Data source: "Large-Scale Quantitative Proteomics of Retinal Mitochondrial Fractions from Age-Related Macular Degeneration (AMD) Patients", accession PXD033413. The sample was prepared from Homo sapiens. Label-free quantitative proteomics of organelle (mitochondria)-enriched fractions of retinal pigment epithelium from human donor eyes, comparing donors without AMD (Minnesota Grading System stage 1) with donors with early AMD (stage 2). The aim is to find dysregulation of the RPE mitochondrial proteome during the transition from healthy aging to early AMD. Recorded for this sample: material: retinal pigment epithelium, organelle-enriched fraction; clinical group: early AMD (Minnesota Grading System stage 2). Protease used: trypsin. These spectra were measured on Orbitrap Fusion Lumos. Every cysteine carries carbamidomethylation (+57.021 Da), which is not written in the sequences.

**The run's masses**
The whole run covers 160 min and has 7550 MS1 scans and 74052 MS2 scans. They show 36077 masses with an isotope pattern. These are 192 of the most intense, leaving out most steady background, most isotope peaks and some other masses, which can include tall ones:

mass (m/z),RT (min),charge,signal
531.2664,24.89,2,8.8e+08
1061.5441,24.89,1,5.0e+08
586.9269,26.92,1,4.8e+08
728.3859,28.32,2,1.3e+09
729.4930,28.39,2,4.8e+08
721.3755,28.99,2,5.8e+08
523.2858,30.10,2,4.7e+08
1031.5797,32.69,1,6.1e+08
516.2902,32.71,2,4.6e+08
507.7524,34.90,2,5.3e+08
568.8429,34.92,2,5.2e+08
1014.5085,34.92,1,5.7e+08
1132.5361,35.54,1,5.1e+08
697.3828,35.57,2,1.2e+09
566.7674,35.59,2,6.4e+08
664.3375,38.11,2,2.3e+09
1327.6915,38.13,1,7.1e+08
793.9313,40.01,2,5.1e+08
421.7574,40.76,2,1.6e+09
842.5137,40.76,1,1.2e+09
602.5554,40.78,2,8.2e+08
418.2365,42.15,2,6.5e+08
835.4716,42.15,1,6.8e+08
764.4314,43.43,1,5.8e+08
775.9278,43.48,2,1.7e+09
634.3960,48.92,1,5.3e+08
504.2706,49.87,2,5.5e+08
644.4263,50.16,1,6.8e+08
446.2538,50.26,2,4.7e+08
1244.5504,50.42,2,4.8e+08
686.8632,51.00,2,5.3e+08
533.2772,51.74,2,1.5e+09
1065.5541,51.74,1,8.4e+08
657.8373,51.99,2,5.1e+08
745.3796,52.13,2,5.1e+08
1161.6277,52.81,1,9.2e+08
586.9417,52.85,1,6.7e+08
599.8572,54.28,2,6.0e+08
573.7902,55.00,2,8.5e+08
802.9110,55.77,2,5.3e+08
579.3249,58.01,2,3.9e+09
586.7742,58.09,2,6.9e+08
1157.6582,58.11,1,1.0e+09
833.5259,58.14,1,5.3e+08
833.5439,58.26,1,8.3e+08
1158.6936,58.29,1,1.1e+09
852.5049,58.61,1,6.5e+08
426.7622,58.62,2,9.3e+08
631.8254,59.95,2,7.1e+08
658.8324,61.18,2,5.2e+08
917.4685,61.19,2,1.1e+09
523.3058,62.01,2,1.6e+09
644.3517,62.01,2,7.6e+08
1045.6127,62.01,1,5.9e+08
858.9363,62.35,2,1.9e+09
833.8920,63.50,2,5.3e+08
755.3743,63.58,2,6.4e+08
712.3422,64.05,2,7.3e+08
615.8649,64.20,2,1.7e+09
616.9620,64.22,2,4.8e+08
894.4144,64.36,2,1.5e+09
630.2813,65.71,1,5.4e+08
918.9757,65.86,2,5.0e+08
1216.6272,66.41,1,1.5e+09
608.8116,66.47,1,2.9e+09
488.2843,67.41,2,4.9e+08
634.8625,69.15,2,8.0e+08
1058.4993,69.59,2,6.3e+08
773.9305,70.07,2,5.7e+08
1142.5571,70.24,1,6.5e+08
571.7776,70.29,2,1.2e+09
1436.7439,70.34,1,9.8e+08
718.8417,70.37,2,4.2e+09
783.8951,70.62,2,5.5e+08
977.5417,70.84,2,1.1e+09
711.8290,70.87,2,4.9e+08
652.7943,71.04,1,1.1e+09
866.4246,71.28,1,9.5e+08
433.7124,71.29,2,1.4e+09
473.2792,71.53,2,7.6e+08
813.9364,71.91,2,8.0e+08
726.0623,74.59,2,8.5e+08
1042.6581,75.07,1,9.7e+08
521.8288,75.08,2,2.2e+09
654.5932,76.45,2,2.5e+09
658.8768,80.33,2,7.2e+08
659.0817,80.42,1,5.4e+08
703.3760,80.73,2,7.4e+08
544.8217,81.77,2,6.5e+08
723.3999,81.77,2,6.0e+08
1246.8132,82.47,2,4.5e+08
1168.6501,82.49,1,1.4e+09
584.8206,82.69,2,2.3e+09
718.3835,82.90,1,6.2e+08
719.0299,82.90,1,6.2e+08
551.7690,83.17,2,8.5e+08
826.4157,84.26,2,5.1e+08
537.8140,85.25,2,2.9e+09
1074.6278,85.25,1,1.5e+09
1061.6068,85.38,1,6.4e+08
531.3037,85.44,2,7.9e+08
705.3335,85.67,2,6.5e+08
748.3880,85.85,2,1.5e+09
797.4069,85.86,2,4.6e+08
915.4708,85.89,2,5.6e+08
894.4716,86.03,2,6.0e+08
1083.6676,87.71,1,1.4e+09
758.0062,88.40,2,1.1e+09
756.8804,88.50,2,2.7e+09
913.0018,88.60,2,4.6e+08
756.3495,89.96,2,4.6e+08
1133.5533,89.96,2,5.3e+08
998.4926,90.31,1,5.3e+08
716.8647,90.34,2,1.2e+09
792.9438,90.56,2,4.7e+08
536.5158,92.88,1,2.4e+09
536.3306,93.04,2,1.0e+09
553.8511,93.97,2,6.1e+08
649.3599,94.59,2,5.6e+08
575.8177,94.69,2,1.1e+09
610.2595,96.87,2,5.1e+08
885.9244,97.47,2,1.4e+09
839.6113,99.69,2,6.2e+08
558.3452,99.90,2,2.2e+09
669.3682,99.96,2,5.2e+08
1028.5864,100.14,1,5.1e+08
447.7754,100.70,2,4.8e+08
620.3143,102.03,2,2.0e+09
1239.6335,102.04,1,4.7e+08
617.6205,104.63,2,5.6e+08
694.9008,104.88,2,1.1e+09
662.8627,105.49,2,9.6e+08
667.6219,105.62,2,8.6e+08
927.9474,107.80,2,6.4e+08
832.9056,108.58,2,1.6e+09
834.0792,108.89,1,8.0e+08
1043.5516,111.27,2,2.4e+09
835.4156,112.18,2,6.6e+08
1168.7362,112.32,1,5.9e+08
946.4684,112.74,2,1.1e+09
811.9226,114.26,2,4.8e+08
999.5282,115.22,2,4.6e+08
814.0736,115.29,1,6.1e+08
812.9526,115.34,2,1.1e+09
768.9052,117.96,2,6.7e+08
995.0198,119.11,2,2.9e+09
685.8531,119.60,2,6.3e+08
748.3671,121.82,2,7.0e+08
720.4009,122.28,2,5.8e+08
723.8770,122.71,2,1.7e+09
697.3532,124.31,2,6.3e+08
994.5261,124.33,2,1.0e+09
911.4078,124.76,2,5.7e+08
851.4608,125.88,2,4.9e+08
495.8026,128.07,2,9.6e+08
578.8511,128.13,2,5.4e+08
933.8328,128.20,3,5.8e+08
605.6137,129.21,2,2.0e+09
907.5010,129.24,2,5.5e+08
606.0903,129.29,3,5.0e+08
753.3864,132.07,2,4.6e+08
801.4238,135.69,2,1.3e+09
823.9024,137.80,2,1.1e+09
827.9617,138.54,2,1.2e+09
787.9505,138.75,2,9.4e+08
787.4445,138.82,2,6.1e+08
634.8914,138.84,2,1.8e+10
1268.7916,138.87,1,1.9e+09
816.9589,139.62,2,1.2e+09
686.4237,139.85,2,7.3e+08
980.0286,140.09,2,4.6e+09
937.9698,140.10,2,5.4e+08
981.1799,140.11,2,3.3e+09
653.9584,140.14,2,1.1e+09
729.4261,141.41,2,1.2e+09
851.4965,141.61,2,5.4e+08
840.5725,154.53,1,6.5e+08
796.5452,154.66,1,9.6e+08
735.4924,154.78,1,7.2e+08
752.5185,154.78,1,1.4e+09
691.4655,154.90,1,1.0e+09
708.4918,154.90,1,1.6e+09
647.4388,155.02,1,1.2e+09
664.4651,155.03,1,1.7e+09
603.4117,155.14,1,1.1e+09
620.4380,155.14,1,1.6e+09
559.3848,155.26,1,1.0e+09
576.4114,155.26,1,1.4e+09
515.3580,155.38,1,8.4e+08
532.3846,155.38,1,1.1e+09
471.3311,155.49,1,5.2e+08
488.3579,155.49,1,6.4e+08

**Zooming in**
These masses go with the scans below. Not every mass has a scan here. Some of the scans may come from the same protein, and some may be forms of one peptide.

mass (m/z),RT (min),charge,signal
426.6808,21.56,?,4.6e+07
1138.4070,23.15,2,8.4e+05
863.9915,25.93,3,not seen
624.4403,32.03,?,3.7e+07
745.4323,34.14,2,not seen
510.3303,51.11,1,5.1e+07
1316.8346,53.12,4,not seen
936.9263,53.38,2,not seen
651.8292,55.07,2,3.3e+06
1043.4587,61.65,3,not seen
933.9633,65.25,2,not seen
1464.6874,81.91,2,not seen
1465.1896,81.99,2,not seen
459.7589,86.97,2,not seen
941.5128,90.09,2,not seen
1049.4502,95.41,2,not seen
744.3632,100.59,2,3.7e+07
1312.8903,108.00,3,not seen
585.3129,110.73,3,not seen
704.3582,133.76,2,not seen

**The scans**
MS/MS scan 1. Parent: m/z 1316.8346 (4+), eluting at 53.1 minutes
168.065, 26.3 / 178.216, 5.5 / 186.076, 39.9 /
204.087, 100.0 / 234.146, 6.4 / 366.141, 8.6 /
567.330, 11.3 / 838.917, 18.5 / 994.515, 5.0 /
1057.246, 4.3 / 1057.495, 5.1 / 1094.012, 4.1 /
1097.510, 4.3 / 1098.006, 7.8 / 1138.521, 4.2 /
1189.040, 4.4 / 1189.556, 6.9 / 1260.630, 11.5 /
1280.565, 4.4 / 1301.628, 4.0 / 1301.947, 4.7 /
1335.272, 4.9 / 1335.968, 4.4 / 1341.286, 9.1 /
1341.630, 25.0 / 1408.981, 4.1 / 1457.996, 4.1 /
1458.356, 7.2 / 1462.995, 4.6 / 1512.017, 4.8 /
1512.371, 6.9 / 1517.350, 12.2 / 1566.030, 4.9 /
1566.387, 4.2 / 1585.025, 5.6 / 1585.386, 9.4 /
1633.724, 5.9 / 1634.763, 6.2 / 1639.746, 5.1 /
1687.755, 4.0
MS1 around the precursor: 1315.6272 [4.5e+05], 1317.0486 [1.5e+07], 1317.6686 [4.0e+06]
Annotation: none
Ranking: not identified

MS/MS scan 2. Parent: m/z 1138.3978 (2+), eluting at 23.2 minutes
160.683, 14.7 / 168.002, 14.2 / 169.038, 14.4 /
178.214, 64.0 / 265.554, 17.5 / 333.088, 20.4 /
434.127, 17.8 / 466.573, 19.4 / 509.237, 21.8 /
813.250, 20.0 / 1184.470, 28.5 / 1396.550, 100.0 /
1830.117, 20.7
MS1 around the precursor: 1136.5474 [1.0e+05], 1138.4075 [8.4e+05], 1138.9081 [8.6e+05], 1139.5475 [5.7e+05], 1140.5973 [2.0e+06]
Annotation:
509.237 → y4
1184.470 → y11
1396.550 → y13 +PD
333.088 → b3 +CDG
Ranking:
* CDGEEECPDGSDESEATCTK (low)
Protein: Low-density lipoprotein receptor-related protein 8 (LRP8, Q14114), if the peptide is right

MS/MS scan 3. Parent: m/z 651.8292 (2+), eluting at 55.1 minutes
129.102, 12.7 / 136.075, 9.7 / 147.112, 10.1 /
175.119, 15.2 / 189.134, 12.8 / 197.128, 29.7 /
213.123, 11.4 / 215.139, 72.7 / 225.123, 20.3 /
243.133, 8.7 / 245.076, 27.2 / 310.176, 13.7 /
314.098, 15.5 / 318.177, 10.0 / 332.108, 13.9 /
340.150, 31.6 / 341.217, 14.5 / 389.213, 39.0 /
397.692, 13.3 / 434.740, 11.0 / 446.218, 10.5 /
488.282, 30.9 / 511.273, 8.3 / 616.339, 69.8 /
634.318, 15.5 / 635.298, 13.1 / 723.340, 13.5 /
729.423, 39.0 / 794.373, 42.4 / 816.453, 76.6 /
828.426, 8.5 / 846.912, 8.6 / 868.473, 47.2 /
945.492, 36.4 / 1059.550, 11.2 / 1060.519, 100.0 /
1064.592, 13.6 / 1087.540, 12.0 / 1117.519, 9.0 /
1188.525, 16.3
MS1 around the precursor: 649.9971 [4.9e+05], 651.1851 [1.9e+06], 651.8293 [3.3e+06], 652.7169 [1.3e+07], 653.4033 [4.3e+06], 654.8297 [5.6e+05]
Annotation:
175.119 → y1 +R
318.177 → y2 +E(+14.02)
389.213 → y3 +A
488.282 → y4 +V
616.339 → y5 +Q
729.423 → y6 +L
816.453 → y7 +S
945.492 → y8 +E
1060.519 → y9 +D
243.133 → b2 +EL
225.123 → b2-H2O
340.150 → b3-H2O
215.139 → a2
245.076 → DE internal
314.098 → DES-H2O internal
332.108 → DES internal
341.217 → LQV internal
Ranking:
* ELDESLQVAE(+14.02)R (moderate)
* ELDESLQVAER(+14.02) (very low)
Protein: Clusterin (CLU, P10909)

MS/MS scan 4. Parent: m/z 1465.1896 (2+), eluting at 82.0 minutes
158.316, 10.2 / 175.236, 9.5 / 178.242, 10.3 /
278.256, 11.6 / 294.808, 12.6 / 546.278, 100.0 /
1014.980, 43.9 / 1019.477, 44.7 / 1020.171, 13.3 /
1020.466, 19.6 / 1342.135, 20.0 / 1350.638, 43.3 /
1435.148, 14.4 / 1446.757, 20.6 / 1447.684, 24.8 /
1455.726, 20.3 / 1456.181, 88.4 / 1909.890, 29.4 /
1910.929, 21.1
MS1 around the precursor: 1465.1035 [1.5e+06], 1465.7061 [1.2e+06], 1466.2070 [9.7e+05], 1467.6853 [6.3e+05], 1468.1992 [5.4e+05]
Annotation:
546.278 → y4
1019.477 → y8
1014.980 → y16²⁺
1350.638 → y22²⁺
1909.890 → b16
1342.135 → y22-NH3²⁺
1456.181 → parent-NH3²⁺
Ranking:
* IDSLLENDRQQTHMLDVMQDHFSR at M+1 (low)
Protein: Clusterin (CLU, P10909), if the peptide is right

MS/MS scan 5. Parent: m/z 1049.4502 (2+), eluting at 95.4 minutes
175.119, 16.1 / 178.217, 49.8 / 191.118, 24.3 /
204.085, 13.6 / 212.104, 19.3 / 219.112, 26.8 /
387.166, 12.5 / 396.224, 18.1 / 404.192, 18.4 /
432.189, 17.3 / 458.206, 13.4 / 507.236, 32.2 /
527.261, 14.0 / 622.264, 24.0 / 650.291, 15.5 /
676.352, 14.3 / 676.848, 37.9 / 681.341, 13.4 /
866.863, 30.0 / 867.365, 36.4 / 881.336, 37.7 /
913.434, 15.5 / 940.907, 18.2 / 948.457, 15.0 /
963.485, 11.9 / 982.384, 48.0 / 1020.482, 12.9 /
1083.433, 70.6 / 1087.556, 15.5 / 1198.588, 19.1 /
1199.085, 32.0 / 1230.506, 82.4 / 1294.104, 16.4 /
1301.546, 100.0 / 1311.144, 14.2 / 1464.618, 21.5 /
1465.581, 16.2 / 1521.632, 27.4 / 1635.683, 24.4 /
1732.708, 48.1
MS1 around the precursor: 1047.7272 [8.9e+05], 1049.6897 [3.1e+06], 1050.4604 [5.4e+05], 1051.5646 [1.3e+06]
Annotation:
175.119 → y1 +R
507.236 → y4 +ATC
622.264 → y5 +D
881.336 → y8 +GSD
982.384 → y9 +T
1083.433 → y10 +T
1230.506 → y11 +F
1301.546 → y12 +A
1464.618 → y13 +Y
1521.632 → y14 +G
1635.683 → y15 +N
1732.708 → y16 +P
866.863 → y16²⁺
219.112 → b2 +AF
191.118 → a2
212.104 → PN internal
432.189 → PNGY internal
650.291 → PNGYAF internal
867.365 → y16²⁺ iso1
Ranking:
* AFFPNGYAFTTGSDDATCR (very high)
Protein: Guanine nucleotide-binding protein G(I)/G(S)/G(T) subunit beta-2 (GNB2, P62879)

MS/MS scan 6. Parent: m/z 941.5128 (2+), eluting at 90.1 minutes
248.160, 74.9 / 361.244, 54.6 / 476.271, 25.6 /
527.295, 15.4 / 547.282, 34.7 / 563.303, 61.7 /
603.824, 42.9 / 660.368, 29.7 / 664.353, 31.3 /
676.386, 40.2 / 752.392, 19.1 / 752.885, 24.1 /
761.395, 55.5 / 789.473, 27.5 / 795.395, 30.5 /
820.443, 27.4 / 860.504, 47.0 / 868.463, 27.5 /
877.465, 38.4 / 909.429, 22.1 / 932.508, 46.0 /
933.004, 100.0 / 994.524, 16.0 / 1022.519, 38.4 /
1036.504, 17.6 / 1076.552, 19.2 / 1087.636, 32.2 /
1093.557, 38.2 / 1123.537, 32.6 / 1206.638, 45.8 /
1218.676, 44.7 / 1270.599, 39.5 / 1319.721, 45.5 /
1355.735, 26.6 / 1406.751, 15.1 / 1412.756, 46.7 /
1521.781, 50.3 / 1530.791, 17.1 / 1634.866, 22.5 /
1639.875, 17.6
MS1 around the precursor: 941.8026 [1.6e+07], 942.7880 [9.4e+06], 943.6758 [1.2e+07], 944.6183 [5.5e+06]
Annotation:
248.160 → y2 +TK
361.244 → y3 +L
476.271 → y4 +D
563.303 → y5 +S
676.386 → y6 +L
789.473 → y7 +L
860.504 → y8 +A
1087.636 → y10 +NI
1218.676 → y11 +M
1355.735 → y12 +H
1412.756 → y13 +G
1639.875 → y16 +GGL
820.443 → y16²⁺
877.465 → y17²⁺ +N
527.295 → b6
664.353 → b7 +H
795.395 → b8 +M
909.429 → b9 +N
1022.519 → b10 +I
1093.557 → b11 +A
547.282 → b11²⁺
1206.638 → b12 +L
603.824 → b12²⁺
1319.721 → b13 +L
660.368 → b13²⁺
1406.751 → b14 +S
1521.781 → b15 +D
761.395 → b15²⁺
1634.866 → b16 +L
868.463 → b17²⁺ +T
752.392 → b15-H2O²⁺
752.885 → b15-NH3²⁺
994.524 → a10
932.508 → parent-H2O²⁺
933.004 → parent-NH3²⁺
Ranking:
* KNGGLGHMNIALLSDLTK (very high)
Protein: Thioredoxin-dependent peroxide reductase, mitochondrial (PRDX3, P30048)

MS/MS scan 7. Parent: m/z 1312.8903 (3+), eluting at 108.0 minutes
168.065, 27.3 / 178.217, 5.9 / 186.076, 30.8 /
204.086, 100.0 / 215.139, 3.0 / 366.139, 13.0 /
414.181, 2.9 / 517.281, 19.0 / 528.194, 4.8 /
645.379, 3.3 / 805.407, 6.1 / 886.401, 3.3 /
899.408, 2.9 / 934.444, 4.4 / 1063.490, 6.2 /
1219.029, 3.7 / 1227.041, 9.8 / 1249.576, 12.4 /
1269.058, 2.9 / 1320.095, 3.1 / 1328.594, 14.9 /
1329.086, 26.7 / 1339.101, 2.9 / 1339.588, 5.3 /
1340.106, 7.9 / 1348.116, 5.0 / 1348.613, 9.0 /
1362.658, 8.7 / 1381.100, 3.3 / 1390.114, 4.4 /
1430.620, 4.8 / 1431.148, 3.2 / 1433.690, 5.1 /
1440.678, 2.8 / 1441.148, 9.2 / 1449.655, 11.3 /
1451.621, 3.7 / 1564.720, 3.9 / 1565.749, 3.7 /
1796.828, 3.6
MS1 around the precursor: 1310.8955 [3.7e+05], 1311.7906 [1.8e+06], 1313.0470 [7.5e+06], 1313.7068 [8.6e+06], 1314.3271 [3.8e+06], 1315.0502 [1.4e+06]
Annotation:
517.281 → y4
645.379 → y5 +K
805.407 → y6 +C
934.444 → y7 +E
1063.490 → y8 +E
1249.576 → y9 +W
1362.658 → y10 +L
1433.690 → y11 +A
1564.720 → y12 +M
1796.828 → y14 +TM
1227.041 → y20²⁺
899.408 → b8
215.139 → a2
168.065 → oxonium HexNAc-2H2O
186.076 → oxonium HexNAc-H2O
204.086 → oxonium HexNAc
366.139 → oxonium HexHexNAc
528.194 → oxonium Hex2HexNAc
1348.116 → Y0²⁺
1449.655 → Y1²⁺
414.181 → PGVC internal
1348.613 → Y0²⁺ iso1
Ranking:
* ELPGVCNETMMALWEECKPCLK, glycosylated (about 1241 Da of glycan, composition uncertain) (high)
Protein: Clusterin (CLU, P10909)

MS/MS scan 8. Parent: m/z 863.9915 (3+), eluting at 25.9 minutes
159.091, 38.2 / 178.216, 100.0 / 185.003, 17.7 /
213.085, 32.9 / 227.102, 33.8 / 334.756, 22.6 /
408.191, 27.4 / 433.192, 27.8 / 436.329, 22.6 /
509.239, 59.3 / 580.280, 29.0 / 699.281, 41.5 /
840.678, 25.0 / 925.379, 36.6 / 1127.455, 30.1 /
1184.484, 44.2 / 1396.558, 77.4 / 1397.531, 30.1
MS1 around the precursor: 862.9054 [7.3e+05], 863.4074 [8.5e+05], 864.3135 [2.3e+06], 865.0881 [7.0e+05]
Annotation:
408.191 → y3 +CTK
509.239 → y4 +T
580.280 → y5 +A
1127.455 → y10
1184.484 → y11 +G
1396.558 → y13 +PD
213.085 → PD internal
159.091 → immonium W
Ranking:
* WKCDGEEECPDGSDESEATCTK (high)
Protein: Low-density lipoprotein receptor-related protein 8 (LRP8, Q14114)

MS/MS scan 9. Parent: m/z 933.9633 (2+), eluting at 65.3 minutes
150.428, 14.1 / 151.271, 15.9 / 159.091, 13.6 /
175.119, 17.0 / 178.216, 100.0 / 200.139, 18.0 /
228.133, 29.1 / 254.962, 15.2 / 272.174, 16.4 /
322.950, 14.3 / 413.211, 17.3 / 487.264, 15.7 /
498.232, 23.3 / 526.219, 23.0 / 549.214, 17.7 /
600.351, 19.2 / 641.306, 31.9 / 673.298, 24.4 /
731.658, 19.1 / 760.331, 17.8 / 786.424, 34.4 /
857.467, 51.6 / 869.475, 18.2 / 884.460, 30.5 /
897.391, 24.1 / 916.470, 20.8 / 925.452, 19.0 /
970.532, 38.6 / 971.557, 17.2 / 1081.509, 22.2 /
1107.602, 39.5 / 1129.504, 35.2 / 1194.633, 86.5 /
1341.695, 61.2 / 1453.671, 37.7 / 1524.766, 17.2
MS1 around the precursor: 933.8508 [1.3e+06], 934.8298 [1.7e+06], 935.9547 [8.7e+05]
Annotation:
175.119 → y1 +R
272.174 → y2 +P
487.264 → y4 +NT
600.351 → y5 +I
786.424 → y6 +W
857.467 → y7 +A
970.532 → y8 +L
1107.602 → y9 +H
1194.633 → y10 +S
1341.695 → y11 +F
526.219 → b5
673.298 → b6 +F
760.331 → b7 +S
897.391 → b8 +H
1081.509 → b10 +LA
498.232 → a5
925.452 → parent-NH3²⁺
200.139 → IN-CO internal
228.133 → IN internal
159.091 → immonium W
Ranking:
* SVDSHFSHLAWINTPR (very high)
Protein: Thioredoxin-dependent peroxide reductase, mitochondrial (PRDX3, P30048)

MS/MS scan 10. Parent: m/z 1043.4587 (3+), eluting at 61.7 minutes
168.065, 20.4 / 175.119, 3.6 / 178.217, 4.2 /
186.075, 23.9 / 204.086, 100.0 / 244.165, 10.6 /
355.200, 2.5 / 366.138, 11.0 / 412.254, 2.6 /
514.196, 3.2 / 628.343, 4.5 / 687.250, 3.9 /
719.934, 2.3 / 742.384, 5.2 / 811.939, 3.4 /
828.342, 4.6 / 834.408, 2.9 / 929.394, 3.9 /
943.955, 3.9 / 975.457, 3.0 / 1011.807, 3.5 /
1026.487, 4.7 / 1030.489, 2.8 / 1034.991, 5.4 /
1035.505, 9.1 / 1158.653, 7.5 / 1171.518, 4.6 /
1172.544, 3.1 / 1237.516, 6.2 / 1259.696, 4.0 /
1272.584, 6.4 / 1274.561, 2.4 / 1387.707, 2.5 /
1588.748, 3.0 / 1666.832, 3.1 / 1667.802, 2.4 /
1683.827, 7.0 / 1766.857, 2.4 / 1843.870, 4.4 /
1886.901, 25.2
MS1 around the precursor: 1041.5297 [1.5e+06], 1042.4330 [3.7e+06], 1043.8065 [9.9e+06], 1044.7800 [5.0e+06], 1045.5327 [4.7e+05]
Annotation:
175.119 → y1 +R
742.384 → y5
1272.584 → y10
412.254 → b4
168.065 → oxonium HexNAc-2H2O
186.075 → oxonium HexNAc-H2O
204.086 → oxonium HexNAc
366.138 → oxonium HexHexNAc
943.955 → Y1²⁺
1683.827 → Y0
1886.901 → Y1
Ranking:
* LANLTQGEDQYYLR with an N-glycan of about 1445 Da, composition not settled (high)
Protein: Clusterin (CLU, P10909)

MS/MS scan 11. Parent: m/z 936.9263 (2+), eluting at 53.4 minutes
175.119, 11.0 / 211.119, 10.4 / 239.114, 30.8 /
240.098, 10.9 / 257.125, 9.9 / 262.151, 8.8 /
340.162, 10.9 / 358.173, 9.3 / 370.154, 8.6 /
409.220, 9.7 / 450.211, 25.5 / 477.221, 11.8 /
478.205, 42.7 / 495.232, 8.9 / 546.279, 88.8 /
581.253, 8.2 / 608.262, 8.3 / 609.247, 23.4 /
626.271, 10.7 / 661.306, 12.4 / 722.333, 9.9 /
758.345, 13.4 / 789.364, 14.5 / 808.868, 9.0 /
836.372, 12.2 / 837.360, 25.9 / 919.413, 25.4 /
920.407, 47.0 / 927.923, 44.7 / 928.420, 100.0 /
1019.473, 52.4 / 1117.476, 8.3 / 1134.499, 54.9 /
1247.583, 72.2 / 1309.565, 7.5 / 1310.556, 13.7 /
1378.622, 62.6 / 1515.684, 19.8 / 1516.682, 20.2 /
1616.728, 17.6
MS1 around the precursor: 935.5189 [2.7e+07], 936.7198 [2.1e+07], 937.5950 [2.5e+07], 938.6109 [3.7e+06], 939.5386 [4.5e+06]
Annotation:
175.119 → y1 +R
262.151 → y2 +S
409.220 → y3 +F
546.279 → y4 +H
661.306 → y5 +D
789.364 → y6 +Q
920.407 → y7 +M
1019.473 → y8 +V
1134.499 → y9 +D
1247.583 → y10 +L
1378.622 → y11 +M
1515.684 → y12 +H
758.345 → y12²⁺
1616.728 → y13 +T
808.868 → y13²⁺
257.125 → b2 +QQ
358.173 → b3 +T
495.232 → b4 +H
626.271 → b5 +M
1117.476 → y9-NH3
239.114 → b2-H2O
240.098 → b2-NH3
340.162 → b3-H2O
478.205 → b4-NH3
608.262 → b5-H2O
609.247 → b5-NH3
722.333 → b6-NH3
836.372 → b7-H2O
837.360 → b7-NH3
1309.565 → b11-H2O
1310.556 → b11-NH3
927.923 → parent-H2O²⁺
928.420 → parent-NH3²⁺
370.154 → THM internal
1516.682 → y12 iso1
Ranking:
* QQTHMLDVMQDHFSR (very high)
Protein: Clusterin (CLU, P10909)

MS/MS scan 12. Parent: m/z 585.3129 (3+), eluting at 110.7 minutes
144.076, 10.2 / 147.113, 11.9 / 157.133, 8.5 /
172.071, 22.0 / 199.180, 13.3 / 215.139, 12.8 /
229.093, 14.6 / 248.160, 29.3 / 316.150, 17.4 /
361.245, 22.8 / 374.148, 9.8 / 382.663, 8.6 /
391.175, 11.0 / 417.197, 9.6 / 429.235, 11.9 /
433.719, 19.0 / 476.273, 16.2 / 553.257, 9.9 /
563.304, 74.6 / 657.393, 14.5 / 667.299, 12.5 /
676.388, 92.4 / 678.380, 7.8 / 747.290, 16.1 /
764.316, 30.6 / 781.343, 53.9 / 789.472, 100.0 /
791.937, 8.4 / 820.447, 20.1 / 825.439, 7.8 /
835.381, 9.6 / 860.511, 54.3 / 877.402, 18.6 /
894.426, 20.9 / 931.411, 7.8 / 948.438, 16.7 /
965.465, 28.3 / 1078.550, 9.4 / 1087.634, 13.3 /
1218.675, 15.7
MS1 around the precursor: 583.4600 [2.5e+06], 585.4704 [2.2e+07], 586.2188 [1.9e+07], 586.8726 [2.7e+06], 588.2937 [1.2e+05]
Relative to scan 6, the neutral mass is about 128.09 Da lighter. The peaks in common include that scan's y4, y5, y6, y7, y8, y10, y11 and y16²⁺. Moved by the same mass: that scan's b8 to 667.299 (b7 here), b9 to 781.343 (b8 here), b10 to 894.426 (b9 here), b11 to 965.465 (b10 here), b12 to 1078.550 (b11 here).
Annotation:
147.113 → y1 +K
248.160 → y2 +T
361.245 → y3 +L
476.273 → y4 +D
563.304 → y5 +S
676.388 → y6 +L
789.472 → y7 +L
860.511 → y8 +A
1087.634 → y10 +NI
1218.675 → y11 +M
791.937 → y15²⁺
820.447 → y16²⁺ +G
172.071 → b2 +NG
229.093 → b3 +G
667.299 → b7
781.343 → b8 +N
391.175 → b8²⁺
894.426 → b9 +I
965.465 → b10 +A
1078.550 → b11 +L
764.316 → b8-NH3
382.663 → b8-NH3²⁺
877.402 → b9-NH3
948.438 → b10-NH3
144.076 → a2
215.139 → LT internal
316.150 → LSD internal
417.197 → SDLT internal
429.235 → LLSD internal
Ranking:
* NGGLGHMNIALLSDLTK (very high)
Protein: Thioredoxin-dependent peroxide reductase, mitochondrial (PRDX3, P30048)

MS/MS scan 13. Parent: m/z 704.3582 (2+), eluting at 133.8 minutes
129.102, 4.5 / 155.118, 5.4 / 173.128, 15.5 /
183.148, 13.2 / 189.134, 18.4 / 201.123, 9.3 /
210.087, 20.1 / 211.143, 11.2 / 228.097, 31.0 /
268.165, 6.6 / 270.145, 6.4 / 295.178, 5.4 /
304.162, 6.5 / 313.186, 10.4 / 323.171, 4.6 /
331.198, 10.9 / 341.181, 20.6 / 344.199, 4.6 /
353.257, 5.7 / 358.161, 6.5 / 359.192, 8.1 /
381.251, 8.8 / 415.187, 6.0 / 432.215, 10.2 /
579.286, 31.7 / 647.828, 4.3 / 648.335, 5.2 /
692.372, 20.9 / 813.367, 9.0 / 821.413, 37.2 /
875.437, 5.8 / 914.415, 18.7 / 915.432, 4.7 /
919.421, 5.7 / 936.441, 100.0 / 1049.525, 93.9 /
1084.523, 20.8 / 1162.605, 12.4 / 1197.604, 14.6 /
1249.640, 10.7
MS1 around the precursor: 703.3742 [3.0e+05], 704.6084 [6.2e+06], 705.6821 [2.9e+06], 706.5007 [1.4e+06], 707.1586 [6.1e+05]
Annotation:
189.134 → y1 +R(+14.02)
304.162 → y2 +D
432.215 → y3 +Q
579.286 → y4 +F
692.372 → y5 +L
821.413 → y6 +E
936.441 → y7 +D
1049.525 → y8 +I
1162.605 → y9 +I
1249.640 → y10 +S
359.192 → b4
919.421 → y7-NH3
228.097 → b3-H2O
341.181 → b4-H2O
331.198 → a4
173.128 → SI-CO internal
201.123 → SI internal
358.161 → IDE internal
Ranking:
* ASSIIDELFQDR(+14.02) (high)
Protein: Clusterin (CLU, P10909)

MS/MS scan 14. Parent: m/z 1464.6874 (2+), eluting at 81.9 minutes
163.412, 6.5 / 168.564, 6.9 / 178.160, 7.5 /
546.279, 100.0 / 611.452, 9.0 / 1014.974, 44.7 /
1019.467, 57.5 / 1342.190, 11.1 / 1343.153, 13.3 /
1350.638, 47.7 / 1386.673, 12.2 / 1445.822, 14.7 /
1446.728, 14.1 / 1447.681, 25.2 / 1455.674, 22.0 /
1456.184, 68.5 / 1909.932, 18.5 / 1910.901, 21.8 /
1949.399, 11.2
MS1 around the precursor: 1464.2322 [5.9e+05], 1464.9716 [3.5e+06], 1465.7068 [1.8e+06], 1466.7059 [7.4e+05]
Annotation:
546.279 → y4
1019.467 → y8
1014.974 → y16²⁺
1350.638 → y22²⁺
1909.932 → b16
1455.674 → parent-H2O²⁺
1456.184 → parent-NH3²⁺
Ranking:
* IDSLLENDRQQTHMLDVMQDHFSR (low)
Protein: Clusterin (CLU, P10909), if the peptide is right

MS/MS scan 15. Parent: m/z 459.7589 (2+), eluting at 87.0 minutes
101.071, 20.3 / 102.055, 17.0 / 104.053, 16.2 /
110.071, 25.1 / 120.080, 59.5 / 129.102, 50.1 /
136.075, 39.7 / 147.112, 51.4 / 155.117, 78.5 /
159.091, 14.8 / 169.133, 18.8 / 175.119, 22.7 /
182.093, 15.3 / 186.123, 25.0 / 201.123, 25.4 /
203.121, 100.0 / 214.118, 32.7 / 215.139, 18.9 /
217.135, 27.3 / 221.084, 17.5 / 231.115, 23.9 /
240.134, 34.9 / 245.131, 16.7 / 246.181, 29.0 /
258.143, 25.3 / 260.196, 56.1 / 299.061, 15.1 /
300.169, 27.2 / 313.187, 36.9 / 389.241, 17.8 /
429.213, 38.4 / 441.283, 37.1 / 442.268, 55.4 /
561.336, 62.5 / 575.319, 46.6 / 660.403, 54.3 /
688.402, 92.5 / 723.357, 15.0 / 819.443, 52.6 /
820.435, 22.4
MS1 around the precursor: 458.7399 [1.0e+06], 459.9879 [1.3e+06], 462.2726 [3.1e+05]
Annotation:
147.112 → y1 +K
260.196 → y2 +L
389.241 → y3 +E
575.319 → y4 +W
688.402 → y5 +I
819.443 → y6 +M
231.115 → b2 +VM
129.102 → y1-H2O
203.121 → a2
429.213 → IWE internal
102.055 → immonium E
104.053 → immonium M
159.091 → immonium W
Ranking:
* VMIWELK (very high)
Protein: WD repeat-containing protein 11 (WDR11, Q9BZH6)

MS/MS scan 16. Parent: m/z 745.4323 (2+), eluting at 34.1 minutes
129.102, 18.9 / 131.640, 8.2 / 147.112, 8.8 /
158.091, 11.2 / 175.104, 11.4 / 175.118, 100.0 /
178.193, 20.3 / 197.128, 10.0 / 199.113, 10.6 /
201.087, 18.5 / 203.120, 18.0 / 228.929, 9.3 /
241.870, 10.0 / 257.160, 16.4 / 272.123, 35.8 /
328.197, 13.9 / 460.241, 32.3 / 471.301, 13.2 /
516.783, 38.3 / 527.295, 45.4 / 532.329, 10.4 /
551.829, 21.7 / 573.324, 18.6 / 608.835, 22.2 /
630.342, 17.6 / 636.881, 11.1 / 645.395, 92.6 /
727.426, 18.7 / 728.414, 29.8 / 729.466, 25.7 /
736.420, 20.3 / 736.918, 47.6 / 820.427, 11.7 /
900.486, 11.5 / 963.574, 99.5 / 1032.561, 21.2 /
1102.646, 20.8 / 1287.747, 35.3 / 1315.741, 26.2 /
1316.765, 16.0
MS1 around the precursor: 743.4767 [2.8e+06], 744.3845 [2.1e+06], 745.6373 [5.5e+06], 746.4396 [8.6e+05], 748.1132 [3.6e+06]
Annotation:
175.118 → y1 +R
729.466 → y7
963.574 → y9 +PH
645.395 → y12²⁺ +AVR
201.087 → b2 +AE
272.123 → b3 +A
527.295 → b5 +VR
460.241 → b9²⁺
1032.561 → b10 +L
516.783 → b10²⁺
573.324 → b11²⁺ +L
1315.741 → b13 +AV
158.091 → y1-NH3
257.160 → y2-NH3
328.197 → y3-NH3
1102.646 → y10-NH3
551.829 → y10-NH3²⁺
636.881 → y12-NH3²⁺
1287.747 → a13
736.420 → parent-H2O²⁺
736.918 → parent-NH3²⁺
Ranking:
* AEAVRPHSALLAVR (very high)
Protein: Metal transporter CNNM3 (CNNM3, Q8NE01)

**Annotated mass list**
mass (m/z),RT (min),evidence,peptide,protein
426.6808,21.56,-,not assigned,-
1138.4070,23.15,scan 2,CDGEEECPDGSDESEATCTK (uncertain),"LRP8, if the peptide is right"
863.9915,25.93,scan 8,WKCDGEEECPDGSDESEATCTK,LRP8
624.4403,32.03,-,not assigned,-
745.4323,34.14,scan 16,AEAVRPHSALLAVR,CNNM3
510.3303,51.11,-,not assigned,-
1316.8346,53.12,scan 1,not assigned,-
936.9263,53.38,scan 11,QQTHMLDVMQDHFSR,CLU
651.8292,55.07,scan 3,ELDESLQVAE(+14.02)R (site uncertain),CLU
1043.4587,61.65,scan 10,LANLTQGEDQYYLR plus an N-glycan near 1445 Da; its composition is open,CLU
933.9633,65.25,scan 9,SVDSHFSHLAWINTPR,PRDX3
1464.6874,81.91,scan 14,IDSLLENDRQQTHMLDVMQDHFSR (uncertain),"CLU, if the peptide is right"
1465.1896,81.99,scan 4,IDSLLENDRQQTHMLDVMQDHFSR at M+1 (uncertain),"CLU, if the peptide is right"
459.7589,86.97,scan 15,VMIWELK,WDR11
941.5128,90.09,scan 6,KNGGLGHMNIALLSDLTK,PRDX3
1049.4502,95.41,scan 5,AFFPNGYAFTTGSDDATCR,GNB2
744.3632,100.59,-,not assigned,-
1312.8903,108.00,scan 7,"ELPGVCNETMMALWEECKPCLK, glycosylated (about 1241 Da of glycan, composition uncertain)",CLU
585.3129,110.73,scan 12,NGGLGHMNIALLSDLTK,PRDX3
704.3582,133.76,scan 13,ASSIIDELFQDR(+14.02),CLU

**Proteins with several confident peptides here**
- Scans 3, 7, 10, 11 and 13: 5 peptides of Clusterin (CLU, P10909). These scans cover residues 97-118, 168-194, 326-336 and 372-385 of its 449 residues. Scans 4 and 14 may belong here too.
- Scans 6, 9 and 12: 3 peptides of Thioredoxin-dependent peroxide reductase, mitochondrial (PRDX3, P30048). These scans cover residues 133-166 of its 256 residues.